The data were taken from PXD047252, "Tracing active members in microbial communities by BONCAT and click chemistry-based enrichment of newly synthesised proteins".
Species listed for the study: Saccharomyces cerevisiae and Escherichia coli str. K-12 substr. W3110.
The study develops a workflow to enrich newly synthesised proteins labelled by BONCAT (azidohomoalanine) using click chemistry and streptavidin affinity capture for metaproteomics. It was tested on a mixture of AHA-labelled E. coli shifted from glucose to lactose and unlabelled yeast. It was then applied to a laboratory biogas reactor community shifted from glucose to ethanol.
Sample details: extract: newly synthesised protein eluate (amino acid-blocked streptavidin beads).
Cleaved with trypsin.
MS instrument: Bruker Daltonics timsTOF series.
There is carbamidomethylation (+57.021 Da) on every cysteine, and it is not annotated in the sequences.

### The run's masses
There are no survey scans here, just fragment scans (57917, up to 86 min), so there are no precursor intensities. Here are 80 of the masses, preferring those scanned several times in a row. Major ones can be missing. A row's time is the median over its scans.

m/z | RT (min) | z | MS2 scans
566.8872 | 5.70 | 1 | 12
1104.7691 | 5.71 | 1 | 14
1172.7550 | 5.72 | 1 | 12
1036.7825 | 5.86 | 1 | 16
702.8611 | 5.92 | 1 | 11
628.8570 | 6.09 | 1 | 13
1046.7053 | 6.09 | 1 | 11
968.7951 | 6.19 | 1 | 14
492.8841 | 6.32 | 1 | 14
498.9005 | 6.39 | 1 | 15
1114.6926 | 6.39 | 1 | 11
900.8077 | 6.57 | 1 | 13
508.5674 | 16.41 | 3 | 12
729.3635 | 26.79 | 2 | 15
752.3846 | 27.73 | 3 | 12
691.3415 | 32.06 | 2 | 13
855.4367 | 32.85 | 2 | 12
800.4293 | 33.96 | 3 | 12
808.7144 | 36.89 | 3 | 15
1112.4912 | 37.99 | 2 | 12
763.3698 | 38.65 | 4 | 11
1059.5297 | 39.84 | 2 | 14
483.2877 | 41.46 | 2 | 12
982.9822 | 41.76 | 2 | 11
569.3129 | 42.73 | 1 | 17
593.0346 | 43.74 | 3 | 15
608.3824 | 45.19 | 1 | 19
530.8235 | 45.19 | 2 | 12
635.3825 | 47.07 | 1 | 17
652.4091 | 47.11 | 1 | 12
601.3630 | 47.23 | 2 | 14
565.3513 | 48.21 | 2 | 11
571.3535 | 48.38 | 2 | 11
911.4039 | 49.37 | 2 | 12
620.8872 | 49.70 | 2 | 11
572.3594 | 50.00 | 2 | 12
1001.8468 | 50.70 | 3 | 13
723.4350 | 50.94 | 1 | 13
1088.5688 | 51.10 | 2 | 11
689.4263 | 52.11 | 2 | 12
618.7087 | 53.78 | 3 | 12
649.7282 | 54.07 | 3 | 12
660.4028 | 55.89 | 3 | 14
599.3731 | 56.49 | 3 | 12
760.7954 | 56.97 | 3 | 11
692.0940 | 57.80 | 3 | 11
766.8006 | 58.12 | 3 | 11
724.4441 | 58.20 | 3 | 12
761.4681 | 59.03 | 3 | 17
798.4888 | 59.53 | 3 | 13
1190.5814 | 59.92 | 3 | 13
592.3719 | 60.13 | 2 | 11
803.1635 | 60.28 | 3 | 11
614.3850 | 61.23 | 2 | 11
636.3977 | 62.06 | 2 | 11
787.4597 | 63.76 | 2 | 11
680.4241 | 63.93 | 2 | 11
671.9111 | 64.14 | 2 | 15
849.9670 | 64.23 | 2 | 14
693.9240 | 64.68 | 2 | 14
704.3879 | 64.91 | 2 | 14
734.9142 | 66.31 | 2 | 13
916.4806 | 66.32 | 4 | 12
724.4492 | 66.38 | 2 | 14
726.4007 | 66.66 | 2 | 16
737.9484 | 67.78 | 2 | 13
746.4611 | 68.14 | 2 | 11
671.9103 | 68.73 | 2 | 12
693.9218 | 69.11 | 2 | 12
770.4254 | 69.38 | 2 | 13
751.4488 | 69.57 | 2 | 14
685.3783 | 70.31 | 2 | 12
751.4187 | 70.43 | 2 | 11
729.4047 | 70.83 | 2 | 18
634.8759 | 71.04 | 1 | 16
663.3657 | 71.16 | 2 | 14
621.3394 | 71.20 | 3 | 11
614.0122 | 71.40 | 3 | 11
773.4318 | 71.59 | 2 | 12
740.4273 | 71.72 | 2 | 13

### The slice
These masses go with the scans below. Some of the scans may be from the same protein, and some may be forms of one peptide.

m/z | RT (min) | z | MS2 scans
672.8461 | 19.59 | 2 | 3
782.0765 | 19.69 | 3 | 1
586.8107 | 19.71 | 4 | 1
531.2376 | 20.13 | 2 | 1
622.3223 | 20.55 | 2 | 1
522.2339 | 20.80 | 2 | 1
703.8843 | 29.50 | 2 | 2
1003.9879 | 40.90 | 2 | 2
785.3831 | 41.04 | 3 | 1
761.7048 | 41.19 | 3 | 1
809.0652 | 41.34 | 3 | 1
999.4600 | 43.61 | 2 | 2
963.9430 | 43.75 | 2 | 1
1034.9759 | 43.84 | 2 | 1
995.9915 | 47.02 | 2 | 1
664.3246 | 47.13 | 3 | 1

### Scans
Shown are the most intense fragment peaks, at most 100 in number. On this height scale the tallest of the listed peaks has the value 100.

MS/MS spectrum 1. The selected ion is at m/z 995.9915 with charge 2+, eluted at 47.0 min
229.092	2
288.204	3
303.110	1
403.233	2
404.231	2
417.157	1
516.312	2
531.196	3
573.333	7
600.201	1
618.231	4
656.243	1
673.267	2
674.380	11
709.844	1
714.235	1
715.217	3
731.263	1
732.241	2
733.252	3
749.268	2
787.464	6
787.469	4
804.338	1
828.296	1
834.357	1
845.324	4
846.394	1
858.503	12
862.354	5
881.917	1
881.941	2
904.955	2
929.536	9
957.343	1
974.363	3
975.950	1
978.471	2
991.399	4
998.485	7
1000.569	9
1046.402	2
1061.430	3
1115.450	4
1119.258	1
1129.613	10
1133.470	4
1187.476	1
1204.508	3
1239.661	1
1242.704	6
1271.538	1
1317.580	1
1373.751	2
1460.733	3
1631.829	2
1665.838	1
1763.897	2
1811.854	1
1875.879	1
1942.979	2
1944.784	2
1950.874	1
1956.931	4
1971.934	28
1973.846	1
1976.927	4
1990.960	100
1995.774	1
Marked peaks:
y2 +LR	288.204
y3 +D	403.233
y4 +L	516.312
y5 +G	573.333
y6 +T	674.380
y7 +L	787.469
y8 +A	858.503
y9 +A	929.536
y10 +A	1000.569
y11 +E	1129.613
y12 +L	1242.704
y13 +M	1373.751
y16 +GNS	1631.829
y17++ +M	881.941
b2 +NN	229.092
b4 +MG	417.157
b5 +N	531.196
b6 +S	618.231
b7 +M	749.268
b8 +L	862.354
b9 +E	991.399
b11 +AA	1133.470
b12 +A	1204.508
b13 +L	1317.580
b7-H2O	731.263
b7-NH3	732.241
b8-NH3	845.324
b9-NH3	974.363
b11-H2O	1115.450
b12-NH3	1187.476
a8	834.357
prec	1990.960
int NMG	303.110
Shortlist:
1) NNMGNSMLEAAALTGLDLR | very strong

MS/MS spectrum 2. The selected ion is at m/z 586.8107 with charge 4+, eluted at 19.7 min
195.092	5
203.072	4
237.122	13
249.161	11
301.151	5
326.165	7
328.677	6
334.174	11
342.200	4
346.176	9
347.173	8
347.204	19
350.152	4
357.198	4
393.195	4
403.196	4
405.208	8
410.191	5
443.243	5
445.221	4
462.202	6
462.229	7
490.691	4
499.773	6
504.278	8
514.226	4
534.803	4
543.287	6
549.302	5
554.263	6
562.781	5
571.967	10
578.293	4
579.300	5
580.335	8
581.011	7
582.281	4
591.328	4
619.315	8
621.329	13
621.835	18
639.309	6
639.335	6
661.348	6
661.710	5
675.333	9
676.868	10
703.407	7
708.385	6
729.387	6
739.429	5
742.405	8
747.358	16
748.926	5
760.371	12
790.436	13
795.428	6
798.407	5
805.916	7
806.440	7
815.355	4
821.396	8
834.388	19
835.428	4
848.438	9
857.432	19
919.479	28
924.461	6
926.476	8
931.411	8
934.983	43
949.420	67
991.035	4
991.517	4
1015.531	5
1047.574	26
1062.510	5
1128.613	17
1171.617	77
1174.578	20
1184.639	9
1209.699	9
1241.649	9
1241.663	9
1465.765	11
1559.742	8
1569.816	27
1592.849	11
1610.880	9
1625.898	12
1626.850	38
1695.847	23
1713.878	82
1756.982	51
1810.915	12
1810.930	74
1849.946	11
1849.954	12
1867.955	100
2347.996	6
Marked peaks:
y3 +TAR	347.204
y4 +D	462.229
y6 +IK	703.407
y7 +S	790.436
y8 +E	919.479
y9 +K	1047.574
y10 +H	1184.639
y11 +G	1241.663
y11++	621.329
y14 +SQI	1569.816
y15 +G	1626.850
y16 +S	1713.878
y16++	857.432
y16+++	571.967
y17 +P	1810.930
y18 +G	1867.955
y19++ +L	991.035
y13-NH3	1465.765
y16-H2O	1695.847
y16-H2O++	848.438
y18-H2O	1849.954
b3-H2O	346.176
int YLG	334.174
y11++ iso1	621.835
Shortlist:
1) VTYLGPSGSQIGHKESIKDTAR | very strong

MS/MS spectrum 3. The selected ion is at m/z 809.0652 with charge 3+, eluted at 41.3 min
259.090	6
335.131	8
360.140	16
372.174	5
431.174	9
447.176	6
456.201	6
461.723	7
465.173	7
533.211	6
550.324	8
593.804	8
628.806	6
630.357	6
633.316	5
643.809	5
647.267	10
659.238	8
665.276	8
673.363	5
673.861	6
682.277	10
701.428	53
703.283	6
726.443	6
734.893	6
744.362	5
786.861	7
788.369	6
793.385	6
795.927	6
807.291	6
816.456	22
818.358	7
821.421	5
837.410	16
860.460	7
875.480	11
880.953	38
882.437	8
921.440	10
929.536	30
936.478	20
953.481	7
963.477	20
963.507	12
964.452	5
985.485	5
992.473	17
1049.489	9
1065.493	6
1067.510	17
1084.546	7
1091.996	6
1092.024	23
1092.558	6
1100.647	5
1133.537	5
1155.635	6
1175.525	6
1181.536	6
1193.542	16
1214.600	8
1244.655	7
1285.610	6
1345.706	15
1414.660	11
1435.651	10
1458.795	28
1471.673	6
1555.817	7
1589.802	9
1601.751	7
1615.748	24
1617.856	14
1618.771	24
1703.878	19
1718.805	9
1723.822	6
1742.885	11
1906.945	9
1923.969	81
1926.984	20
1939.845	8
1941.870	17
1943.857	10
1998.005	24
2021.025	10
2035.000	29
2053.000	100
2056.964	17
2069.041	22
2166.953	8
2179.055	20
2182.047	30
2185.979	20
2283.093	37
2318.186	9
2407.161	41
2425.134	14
Marked peaks:
y6	701.428
y7 +D	816.456
y8 +L	929.536
y10++ +GI	550.324
y12 +DM	1345.706
y12++	673.363
y13 +I	1458.795
y15 +NM	1703.878
y16++ +G	880.953
y17 +Y	1923.969
y18 +E	2053.000
y19 +E	2182.047
y20 +T	2283.093
b6	665.276
y16-H2O	1742.885
y17-NH3	1906.945
y17-H2O++	953.481
y18-H2O	2035.000
y20-NH3++	1133.537
b6-H2O	647.267
int YGN	335.131
int TEE	360.140
int ATEE	431.174
y12++ iso1	673.861
Shortlist:
1) AATEEYGNMIDMGILDPTKVTR | very strong

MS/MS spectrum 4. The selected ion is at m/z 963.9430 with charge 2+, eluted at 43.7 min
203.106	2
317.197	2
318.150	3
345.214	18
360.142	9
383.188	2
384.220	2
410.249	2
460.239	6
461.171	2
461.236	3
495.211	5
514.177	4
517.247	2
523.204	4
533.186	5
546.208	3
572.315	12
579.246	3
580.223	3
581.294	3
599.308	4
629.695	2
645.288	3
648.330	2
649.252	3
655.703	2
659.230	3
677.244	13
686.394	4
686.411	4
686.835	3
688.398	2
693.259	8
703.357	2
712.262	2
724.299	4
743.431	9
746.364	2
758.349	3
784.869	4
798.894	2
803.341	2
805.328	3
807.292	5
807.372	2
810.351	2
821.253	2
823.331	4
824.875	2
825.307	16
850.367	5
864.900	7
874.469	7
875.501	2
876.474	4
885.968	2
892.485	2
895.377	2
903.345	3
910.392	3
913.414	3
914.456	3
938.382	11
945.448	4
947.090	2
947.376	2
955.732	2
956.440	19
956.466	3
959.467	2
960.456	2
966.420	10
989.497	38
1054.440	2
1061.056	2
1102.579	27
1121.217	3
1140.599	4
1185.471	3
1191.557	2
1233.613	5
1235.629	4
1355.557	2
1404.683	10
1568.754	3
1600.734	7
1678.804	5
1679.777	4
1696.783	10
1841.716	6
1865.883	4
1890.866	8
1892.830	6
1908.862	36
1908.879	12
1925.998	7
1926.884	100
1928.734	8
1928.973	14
Marked peaks:
y3 +PTK	345.214
y4 +D	460.239
y6 +IL	686.411
y7 +G	743.431
y8 +M	874.469
y9 +D	989.497
y10 +I	1102.579
y11 +M	1233.613
y13 +GN	1404.683
y15 +EY	1696.783
y16++ +E	913.414
b3 +TEE	360.142
b4 +Y	523.204
b5 +G	580.223
b7 +NM	825.307
b8 +I	938.382
y15-H2O	1678.804
y15-NH3	1679.777
b6-NH3	677.244
b7-H2O	807.292
a2	203.106
a4	495.211
a8	910.392
prec	1926.884
Shortlist:
1) TEEYGNMIDMGILDPTK | very strong

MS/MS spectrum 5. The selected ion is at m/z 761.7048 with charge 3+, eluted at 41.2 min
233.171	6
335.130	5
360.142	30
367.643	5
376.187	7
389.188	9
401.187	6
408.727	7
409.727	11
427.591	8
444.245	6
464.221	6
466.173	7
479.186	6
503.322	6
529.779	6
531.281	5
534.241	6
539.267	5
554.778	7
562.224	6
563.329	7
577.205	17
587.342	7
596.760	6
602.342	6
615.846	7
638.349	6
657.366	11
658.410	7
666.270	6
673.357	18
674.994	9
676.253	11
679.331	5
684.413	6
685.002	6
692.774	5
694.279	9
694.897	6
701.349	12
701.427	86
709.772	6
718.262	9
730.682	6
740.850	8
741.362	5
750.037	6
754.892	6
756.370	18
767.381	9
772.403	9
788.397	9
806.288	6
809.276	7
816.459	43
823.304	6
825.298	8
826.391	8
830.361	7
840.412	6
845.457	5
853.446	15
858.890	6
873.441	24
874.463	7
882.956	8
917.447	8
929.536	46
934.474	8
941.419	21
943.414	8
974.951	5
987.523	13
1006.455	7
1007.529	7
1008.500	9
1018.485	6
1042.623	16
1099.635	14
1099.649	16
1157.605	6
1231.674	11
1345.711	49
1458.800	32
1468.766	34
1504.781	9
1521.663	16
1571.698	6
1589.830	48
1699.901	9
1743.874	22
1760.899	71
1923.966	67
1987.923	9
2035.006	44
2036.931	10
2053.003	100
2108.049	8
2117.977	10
Compared with scan 3, the neutral mass is about 142.08 Da lighter. Shared peaks include that scan's y6, y7, y8, y12, y12++, y13, y17 and y18.
Marked peaks:
y4	503.322
y6 +PT	701.427
y7 +D	816.459
y7++	408.727
y8 +L	929.536
y9 +I	1042.623
y10 +G	1099.649
y11++ +M	615.846
y12 +D	1345.711
y12++	673.357
y13 +I	1458.800
y14 +M	1589.830
y16 +GN	1760.899
y17 +Y	1923.966
y18 +E	2053.003
y18+++	685.002
b3 +TEE	360.142
b6 +YGN	694.279
b7 +M	825.298
y5-NH3	587.342
y6-NH3	684.413
y16-NH3	1743.874
y18-H2O	2035.006
y18-NH3++	1018.485
b6-H2O	676.253
a6	666.270
int YGNM	466.173
Shortlist:
1) TEEYGNMIDMGILDPTKVTR | very strong

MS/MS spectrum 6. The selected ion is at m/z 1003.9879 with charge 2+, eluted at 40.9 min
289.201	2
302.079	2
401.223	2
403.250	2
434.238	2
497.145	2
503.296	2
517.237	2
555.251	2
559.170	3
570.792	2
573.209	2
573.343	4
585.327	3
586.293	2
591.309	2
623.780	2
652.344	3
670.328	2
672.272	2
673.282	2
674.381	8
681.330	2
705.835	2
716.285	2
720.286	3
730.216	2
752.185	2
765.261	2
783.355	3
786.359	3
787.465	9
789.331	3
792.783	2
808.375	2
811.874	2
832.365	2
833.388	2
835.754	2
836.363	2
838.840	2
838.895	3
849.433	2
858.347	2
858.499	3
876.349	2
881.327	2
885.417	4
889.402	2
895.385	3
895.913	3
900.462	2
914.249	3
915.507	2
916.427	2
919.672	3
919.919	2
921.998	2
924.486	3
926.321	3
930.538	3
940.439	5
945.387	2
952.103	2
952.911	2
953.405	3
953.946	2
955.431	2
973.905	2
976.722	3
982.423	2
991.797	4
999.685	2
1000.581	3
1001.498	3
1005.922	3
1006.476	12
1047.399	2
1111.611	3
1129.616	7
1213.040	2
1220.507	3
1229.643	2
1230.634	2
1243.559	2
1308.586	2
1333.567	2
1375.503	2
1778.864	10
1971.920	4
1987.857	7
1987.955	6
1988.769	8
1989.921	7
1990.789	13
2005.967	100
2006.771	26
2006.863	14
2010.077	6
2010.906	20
Relative to scan 1, this peptide measures about 15.99 Da heavier. The peaks in common include that scan's y5, y6, y7, y8, y10 and y11. Shifted by that mass: scan 1's b7 to 765.261, b12 to 1220.507, b13 to 1333.567.
Marked peaks:
y5	573.343
y6 +T	674.381
y7 +L	787.465
y8 +A	858.499
y10 +AA	1000.581
y11 +E	1129.616
y17	1778.864
b7	765.261
b12	1220.507
b13 +L	1333.567
y11-H2O	1111.611
Shortlist:
1) NNMGNSM[+15.9949]LEAAALTGLDLR | strong
2) NNM[+15.9949]GNSMLEAAALTGLDLR | very weak
These differ only in where the modification sits.

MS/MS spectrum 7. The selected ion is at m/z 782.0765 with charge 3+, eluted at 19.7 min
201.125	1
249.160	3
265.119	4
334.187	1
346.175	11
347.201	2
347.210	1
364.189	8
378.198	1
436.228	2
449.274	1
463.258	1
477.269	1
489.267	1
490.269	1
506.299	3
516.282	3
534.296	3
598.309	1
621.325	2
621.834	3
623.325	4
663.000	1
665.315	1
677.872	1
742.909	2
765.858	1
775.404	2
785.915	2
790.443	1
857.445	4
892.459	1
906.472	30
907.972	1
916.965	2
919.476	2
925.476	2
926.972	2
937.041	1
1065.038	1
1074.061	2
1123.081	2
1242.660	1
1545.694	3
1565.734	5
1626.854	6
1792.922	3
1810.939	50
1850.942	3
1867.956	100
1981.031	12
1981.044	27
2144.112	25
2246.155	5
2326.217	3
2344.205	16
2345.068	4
The same neutral mass as scan 2, in a different charge state and at about the same time. Shared peaks include that scan's y3, y7, y8, y11++, y15, y16++, y17 and y18.
Marked peaks:
y3 +TAR	347.201
y7	790.443
y8 +E	919.476
y11++ +GHK	621.325
y12++ +I	677.872
y15 +GSQ	1626.854
y16++ +S	857.445
y17 +P	1810.939
y18 +G	1867.956
y19 +L	1981.044
y20 +Y	2144.112
y21++ +T	1123.081
b2 +VT	201.125
b3 +Y	364.189
b4 +L	477.269
b5 +G	534.296
b8 +PSG	775.404
y17-H2O	1792.922
y18-NH3	1850.942
y18-H2O++	925.476
b3-H2O	346.175
b5-H2O	516.282
b19-NH3	1981.031
a4	449.274
a5	506.299
int TY	265.119
int QIGH	436.228
Shortlist:
1) VTYLGPSGSQIGHKESIKDTAR | very strong

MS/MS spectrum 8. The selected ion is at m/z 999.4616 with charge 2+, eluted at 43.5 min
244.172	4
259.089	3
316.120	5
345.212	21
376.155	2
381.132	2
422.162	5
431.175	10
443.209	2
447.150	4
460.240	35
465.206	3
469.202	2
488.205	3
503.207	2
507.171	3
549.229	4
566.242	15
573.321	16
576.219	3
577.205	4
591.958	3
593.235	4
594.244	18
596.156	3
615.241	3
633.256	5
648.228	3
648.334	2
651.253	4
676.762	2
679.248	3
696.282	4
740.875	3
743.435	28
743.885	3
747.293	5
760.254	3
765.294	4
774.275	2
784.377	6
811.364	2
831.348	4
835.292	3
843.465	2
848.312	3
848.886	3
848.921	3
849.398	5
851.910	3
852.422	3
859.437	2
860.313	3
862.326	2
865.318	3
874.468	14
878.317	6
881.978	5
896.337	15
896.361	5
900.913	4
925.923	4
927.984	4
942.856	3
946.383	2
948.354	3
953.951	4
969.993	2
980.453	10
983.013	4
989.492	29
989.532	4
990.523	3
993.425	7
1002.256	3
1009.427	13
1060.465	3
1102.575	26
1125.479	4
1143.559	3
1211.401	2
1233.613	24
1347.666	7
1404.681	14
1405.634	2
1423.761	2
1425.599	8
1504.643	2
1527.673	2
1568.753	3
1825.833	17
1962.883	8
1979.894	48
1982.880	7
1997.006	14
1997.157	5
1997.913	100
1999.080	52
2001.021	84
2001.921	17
Compared with scan 4, this peptide measures about 71.04 Da heavier. Shared peaks include that scan's y3, y4, y7, y8, y9, y10, y11 and y13. Shifted by that mass: scan 4's b3 to 431.175 (b4 here), b4 to 594.244 (b5 here), b5 to 651.253 (b6 here), b7 to 896.337 (b8 here), b8 to 1009.427 (b9 here).
Marked peaks:
y3 +PTK	345.212
y4 +D	460.240
y5 +L	573.321
y7 +GI	743.435
y8 +M	874.468
y9 +D	989.492
y10 +I	1102.575
y11 +M	1233.613
y12 +N	1347.666
y13 +G	1404.681
y14++ +Y	784.377
y15++ +E	848.886
y16 +E	1825.833
b4	431.175
b5 +Y	594.244
b6 +G	651.253
b7 +N	765.294
b8 +M	896.337
b9 +I	1009.427
b13	1425.599
y4-NH3	443.209
b5-H2O	576.219
b6-H2O	633.256
b7-H2O	747.293
a5	566.242
prec	1997.913
Shortlist:
1) ATEEYGNMIDMGILDPTK | very strong

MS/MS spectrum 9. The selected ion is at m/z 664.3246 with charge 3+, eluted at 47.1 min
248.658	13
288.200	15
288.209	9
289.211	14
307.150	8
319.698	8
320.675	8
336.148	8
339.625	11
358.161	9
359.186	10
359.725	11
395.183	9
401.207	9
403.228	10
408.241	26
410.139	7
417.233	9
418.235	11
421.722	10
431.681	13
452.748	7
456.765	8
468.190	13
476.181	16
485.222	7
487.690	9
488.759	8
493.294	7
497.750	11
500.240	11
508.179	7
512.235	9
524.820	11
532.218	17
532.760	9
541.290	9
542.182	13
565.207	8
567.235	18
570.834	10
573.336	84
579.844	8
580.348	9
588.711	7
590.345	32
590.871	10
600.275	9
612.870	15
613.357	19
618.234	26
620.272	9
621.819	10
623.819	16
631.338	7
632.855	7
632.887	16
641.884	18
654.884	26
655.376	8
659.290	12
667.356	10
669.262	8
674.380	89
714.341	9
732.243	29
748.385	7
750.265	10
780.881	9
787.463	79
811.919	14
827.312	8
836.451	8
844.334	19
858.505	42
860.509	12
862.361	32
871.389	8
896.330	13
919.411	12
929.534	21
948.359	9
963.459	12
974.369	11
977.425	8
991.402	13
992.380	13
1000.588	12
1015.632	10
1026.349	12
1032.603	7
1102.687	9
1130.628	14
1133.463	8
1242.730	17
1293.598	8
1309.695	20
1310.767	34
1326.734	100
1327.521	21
The same neutral mass as scan 1, in a different charge state and at about the same time. The peaks in common include that scan's y2, y3, y5, y6, y7, y8, y9 and y10.
Marked peaks:
y2 +LR	288.200
y3 +D	403.228
y5 +GL	573.336
y6 +T	674.380
y7 +L	787.463
y8 +A	858.505
y9 +A	929.534
y10 +A	1000.588
b6	618.234
b8 +ML	862.361
b9 +E	991.402
b11 +AA	1133.463
y9-NH3++	456.765
b7-NH3	732.243
b8-H2O	844.334
b9-NH3	974.369
Shortlist:
1) NNMGNSMLEAAALTGLDLR | very strong

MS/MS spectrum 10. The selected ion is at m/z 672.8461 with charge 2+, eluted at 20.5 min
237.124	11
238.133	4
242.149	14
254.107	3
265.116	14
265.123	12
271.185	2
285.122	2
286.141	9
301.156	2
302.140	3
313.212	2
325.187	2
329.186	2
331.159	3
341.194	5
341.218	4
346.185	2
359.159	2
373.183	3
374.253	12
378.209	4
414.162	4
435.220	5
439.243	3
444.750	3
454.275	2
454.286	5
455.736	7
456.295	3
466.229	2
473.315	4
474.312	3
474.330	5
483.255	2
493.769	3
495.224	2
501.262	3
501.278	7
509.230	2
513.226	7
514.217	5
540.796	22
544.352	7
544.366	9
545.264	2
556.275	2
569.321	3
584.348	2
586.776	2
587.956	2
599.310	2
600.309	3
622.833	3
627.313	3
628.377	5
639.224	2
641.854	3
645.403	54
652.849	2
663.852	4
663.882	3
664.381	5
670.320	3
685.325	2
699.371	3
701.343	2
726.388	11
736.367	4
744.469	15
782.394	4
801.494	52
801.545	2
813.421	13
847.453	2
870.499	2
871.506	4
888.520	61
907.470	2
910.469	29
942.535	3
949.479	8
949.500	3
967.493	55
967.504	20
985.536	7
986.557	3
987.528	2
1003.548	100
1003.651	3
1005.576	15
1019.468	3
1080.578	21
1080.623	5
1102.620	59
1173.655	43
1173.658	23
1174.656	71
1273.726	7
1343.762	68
Marked peaks:
y3 +GHK	341.194
y4 +I	454.275
y7 +GSQ	726.388
y8 +S	813.421
y9 +P	910.469
y9++	455.736
y10 +G	967.493
y11 +L	1080.578
y11++	540.796
b2 +TY	265.116
b3 +L	378.209
b4 +G	435.220
y10-H2O	949.479
a2	237.124
prec-H2O++	663.852
Shortlist:
1) TYLGPSGSQIGHK | very strong

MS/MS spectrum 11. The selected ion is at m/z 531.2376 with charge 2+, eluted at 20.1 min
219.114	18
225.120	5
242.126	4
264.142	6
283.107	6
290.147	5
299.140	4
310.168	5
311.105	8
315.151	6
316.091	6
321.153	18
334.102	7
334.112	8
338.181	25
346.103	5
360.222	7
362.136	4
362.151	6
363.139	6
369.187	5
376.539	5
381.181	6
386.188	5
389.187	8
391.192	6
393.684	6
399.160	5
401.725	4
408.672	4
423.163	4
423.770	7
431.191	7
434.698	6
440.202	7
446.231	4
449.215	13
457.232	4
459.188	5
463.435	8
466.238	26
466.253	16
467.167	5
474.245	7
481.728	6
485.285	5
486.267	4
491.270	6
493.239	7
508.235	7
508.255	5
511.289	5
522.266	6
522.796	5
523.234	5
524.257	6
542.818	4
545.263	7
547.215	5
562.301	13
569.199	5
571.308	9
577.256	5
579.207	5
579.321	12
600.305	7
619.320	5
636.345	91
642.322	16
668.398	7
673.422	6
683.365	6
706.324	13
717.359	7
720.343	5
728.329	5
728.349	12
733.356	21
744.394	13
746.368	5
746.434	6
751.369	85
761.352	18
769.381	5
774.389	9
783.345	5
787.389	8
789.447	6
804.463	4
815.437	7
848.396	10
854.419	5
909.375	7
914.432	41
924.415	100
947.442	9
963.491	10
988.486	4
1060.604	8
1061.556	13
Marked peaks:
y2 +YR	338.181
y3 +Q	466.238
y4 +I	579.321
y5 +G	636.345
y6 +D	751.369
y7 +Y	914.432
b2 +M[+15.9949]Y	311.105
y2-NH3	321.153
y3-NH3	449.215
y4-NH3	562.301
y5-NH3	619.320
y6-H2O	733.356
a2	283.107
Shortlist:
1) M[+15.9949]YDGIQYR | very strong

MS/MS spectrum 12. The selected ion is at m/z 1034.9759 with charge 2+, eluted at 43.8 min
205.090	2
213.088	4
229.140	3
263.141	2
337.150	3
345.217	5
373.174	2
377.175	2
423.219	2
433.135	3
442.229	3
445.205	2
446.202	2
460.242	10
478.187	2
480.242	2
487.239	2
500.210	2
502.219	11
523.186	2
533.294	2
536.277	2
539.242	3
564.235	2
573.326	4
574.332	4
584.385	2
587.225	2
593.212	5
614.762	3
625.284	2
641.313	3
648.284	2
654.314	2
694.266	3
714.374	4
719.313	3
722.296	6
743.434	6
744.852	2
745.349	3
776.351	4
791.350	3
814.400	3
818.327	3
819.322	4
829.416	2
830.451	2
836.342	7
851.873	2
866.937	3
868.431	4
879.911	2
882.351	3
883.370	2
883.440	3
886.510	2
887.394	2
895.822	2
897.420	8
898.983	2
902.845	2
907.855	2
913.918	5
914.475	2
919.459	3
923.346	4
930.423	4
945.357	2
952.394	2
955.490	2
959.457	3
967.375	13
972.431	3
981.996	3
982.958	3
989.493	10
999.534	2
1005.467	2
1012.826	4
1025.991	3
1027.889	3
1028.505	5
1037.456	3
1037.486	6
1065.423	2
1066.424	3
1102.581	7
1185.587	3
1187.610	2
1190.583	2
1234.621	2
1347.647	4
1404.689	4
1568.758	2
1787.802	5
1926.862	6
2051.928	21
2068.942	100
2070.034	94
Relative to scan 8, the neutral mass is about 71.03 Da heavier. Shared peaks include that scan's y3, y4, y5, y7, y9, y10, y12 and y13. Moved by the same mass: scan 8's b6 to 722.296 (b7 here), b7 to 836.342 (b8 here), b8 to 967.375 (b9 here).
Marked peaks:
y3 +PTK	345.217
y4 +D	460.242
y5 +L	573.326
y7 +GI	743.434
y9 +DM	989.493
y10 +I	1102.581
y12 +NM	1347.647
y13 +G	1404.689
y17	1926.862
b4	373.174
b5 +E	502.219
b7 +YG	722.296
b8 +N	836.342
b9 +M	967.375
y4-H2O	442.229
b8-H2O	818.327
b8-NH3	819.322
prec-H2O++	1025.991
Shortlist:
1) AATEEYGNMIDMGILDPTK | very strong

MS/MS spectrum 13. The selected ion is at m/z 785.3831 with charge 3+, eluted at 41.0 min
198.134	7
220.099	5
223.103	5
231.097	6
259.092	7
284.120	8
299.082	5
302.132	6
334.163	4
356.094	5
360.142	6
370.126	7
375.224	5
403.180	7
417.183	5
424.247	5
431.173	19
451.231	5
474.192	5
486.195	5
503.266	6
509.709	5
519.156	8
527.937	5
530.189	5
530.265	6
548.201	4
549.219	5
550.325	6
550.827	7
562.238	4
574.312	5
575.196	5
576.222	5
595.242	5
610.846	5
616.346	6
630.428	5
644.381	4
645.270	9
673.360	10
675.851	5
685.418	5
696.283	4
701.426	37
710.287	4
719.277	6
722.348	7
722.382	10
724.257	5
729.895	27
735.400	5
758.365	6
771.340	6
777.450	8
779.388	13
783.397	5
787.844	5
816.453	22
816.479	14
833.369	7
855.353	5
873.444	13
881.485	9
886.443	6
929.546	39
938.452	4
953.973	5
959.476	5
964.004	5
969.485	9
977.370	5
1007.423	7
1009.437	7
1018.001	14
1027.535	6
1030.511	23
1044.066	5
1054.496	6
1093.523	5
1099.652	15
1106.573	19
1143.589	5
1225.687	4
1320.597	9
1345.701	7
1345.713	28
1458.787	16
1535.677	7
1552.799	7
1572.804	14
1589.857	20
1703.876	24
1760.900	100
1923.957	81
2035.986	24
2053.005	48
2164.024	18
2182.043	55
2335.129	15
Relative to scan 5, this peptide measures about 71.03 Da heavier. Recurring here: scan 5's y10, y12, y12++, y13, y14, y16, y17 and y18. Moved by the same mass: that scan's b3 to 431.173 (b4 here).
Marked peaks:
y6	701.426
y7 +D	816.453
y8 +L	929.546
y10 +GI	1099.652
y10++	550.325
y12 +DM	1345.713
y12++	673.360
y13 +I	1458.787
y13++	729.895
y14 +M	1589.857
y15 +N	1703.876
y16 +G	1760.900
y17 +Y	1923.957
y18 +E	2053.005
y19 +E	2182.043
b3 +ATE	302.132
b4 +E	431.173
b9	1009.437
y14-NH3	1572.804
y17-NH3++	953.973
y18-NH3	2035.986
y18-H2O++	1018.001
y19-H2O	2164.024
b3-H2O	284.120
b5-H2O	576.222
a4	403.180
prec-H2O+++	779.388
int TE	231.097
int EE	259.092
y10++ iso1	550.827
Shortlist:
1) ATEEYGNMIDMGILDPTKVTR | very strong

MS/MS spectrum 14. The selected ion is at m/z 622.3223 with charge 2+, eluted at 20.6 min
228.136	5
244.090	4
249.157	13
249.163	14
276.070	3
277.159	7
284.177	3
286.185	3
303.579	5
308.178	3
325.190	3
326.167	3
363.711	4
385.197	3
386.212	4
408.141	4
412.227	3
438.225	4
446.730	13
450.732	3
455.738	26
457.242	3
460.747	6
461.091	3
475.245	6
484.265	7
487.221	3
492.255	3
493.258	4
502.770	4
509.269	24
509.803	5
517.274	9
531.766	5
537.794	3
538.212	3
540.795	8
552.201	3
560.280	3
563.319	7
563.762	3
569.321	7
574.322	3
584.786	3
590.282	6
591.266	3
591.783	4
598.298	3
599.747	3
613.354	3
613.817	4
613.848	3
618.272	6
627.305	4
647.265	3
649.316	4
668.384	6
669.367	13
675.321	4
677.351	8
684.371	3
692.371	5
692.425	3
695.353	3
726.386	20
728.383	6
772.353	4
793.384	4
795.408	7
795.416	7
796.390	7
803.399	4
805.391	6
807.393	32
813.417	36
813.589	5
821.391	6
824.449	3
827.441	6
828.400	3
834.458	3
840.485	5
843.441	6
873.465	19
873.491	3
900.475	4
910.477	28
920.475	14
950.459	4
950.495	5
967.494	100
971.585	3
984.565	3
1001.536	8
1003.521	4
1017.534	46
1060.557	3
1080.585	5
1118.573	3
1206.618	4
Against scan 10, the neutral mass is about 101.05 Da lighter. Shared peaks include that scan's y7, y8, y9, y9++, y10, y11 and y11++. Moved by the same mass: that scan's b3 to 277.159 (b2 here).
Marked peaks:
y2 +HK	284.177
y6	669.367
y7 +G	726.386
y8 +S	813.417
y9 +P	910.477
y9++	455.738
y10 +G	967.494
y11 +L	1080.585
y11++	540.795
b2 +YL	277.159
y8-H2O	795.408
y8-NH3	796.390
y9-H2O++	446.730
y10-NH3	950.459
y10-H2O++	475.245
b8-H2O	772.353
a2	249.157
prec-NH3++	613.817
Shortlist:
1) YLGPSGSQIGHK | very strong

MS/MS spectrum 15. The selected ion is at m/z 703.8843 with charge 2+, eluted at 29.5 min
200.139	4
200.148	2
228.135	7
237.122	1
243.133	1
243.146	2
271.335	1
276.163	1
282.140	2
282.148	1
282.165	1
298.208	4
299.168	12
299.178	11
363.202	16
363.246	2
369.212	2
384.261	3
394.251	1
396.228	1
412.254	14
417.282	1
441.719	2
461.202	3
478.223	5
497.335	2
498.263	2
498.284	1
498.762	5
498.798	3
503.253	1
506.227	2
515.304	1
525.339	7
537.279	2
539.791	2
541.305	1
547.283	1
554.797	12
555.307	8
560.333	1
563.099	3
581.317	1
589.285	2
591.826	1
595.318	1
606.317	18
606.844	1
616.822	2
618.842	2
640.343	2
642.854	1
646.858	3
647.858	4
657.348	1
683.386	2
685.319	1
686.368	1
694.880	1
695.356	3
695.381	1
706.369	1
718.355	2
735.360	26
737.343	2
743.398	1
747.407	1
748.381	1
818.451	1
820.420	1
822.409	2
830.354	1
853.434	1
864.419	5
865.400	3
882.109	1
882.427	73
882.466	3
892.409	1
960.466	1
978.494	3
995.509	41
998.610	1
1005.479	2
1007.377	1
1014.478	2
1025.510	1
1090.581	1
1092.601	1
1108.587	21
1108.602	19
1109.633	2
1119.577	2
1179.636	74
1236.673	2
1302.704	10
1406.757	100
Marked peaks:
y2 +TR	276.163
y3 +S	363.202
y4 +D	478.223
y5 +K	606.317
y6 +E	735.360
y7 +F	882.427
y7++	441.719
y8 +I	995.509
y8++	498.263
y9 +L	1108.602
y9++	554.797
y10 +A	1179.636
y11++ +I	646.858
b2 +NI	228.135
b3 +A	299.168
b4 +L	412.254
b5 +I	525.339
b11++	616.822
y4-NH3	461.202
y5-NH3	589.285
y7-H2O	864.419
y7-NH3	865.400
y8-NH3	978.494
y9-H2O	1090.581
y10-H2O++	581.317
b3-NH3	282.148
b4-H2O	394.251
a2	200.139
a4	384.261
prec-H2O++	694.880
prec-NH3++	695.381
prec	1406.757
Shortlist:
1) NIALIFEKDSTR | very strong

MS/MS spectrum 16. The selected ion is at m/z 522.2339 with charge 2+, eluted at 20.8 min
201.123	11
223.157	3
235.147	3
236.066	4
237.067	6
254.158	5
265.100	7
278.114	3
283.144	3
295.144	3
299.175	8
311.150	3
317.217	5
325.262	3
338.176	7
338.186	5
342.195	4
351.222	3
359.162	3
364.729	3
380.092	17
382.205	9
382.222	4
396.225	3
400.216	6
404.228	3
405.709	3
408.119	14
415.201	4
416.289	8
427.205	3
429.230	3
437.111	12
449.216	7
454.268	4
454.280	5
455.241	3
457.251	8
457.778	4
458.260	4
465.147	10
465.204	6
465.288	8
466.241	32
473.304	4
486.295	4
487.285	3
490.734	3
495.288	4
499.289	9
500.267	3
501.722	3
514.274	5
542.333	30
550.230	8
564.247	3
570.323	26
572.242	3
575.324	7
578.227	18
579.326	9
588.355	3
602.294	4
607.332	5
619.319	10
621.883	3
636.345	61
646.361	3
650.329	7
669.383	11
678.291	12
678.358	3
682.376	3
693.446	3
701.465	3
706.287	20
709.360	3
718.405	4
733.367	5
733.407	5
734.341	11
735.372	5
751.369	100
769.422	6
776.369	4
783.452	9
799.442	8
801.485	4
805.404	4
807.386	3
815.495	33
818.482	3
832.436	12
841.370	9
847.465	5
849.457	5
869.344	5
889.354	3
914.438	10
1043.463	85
Marked peaks: no ion series assigned
Shortlist: unknown

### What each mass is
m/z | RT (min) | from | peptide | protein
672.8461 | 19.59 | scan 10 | TYLGPSGSQIGHK | argI (or a close relative)
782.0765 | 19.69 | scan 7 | VTYLGPSGSQIGHKESIKDTAR | argI (or a close relative)
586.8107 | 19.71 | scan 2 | VTYLGPSGSQIGHKESIKDTAR | argI (or a close relative)
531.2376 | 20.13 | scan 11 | M[+15.9949]YDGIQYR | argI (or a close relative)
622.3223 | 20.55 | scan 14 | YLGPSGSQIGHK | argI (or a close relative)
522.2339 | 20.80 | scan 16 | no label | -
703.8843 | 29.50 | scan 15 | NIALIFEKDSTR | argI (or a close relative)
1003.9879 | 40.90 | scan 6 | NNMGNSM[+15.9949]LEAAALTGLDLR (site uncertain) | argI (or a close relative)
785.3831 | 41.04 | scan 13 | ATEEYGNMIDMGILDPTKVTR | groEL
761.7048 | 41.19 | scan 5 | TEEYGNMIDMGILDPTKVTR | groEL
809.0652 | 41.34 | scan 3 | AATEEYGNMIDMGILDPTKVTR | groEL
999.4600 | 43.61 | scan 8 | ATEEYGNMIDMGILDPTK | groEL
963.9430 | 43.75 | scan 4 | TEEYGNMIDMGILDPTK | groEL
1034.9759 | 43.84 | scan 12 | AATEEYGNMIDMGILDPTK | groEL
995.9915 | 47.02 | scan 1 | NNMGNSMLEAAALTGLDLR | argI (or a close relative)
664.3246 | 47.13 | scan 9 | NNMGNSMLEAAALTGLDLR | argI (or a close relative)

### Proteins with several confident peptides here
- Scans 1, 2, 6, 7, 9, 10, 11, 14 and 15: 6 peptides of Ornithine carbamoyltransferase subunit I (argI, P04391). These scans cover residues 47-58, 74-95, 100-107 and 167-185 of its 334 residues. Each could also come from a close relative.
- Scans 3, 4, 5, 8, 12 and 13: 6 peptides of Chaperonin GroEL (groEL, P0A6F7). These scans cover residues 480-501 of its 548 residues.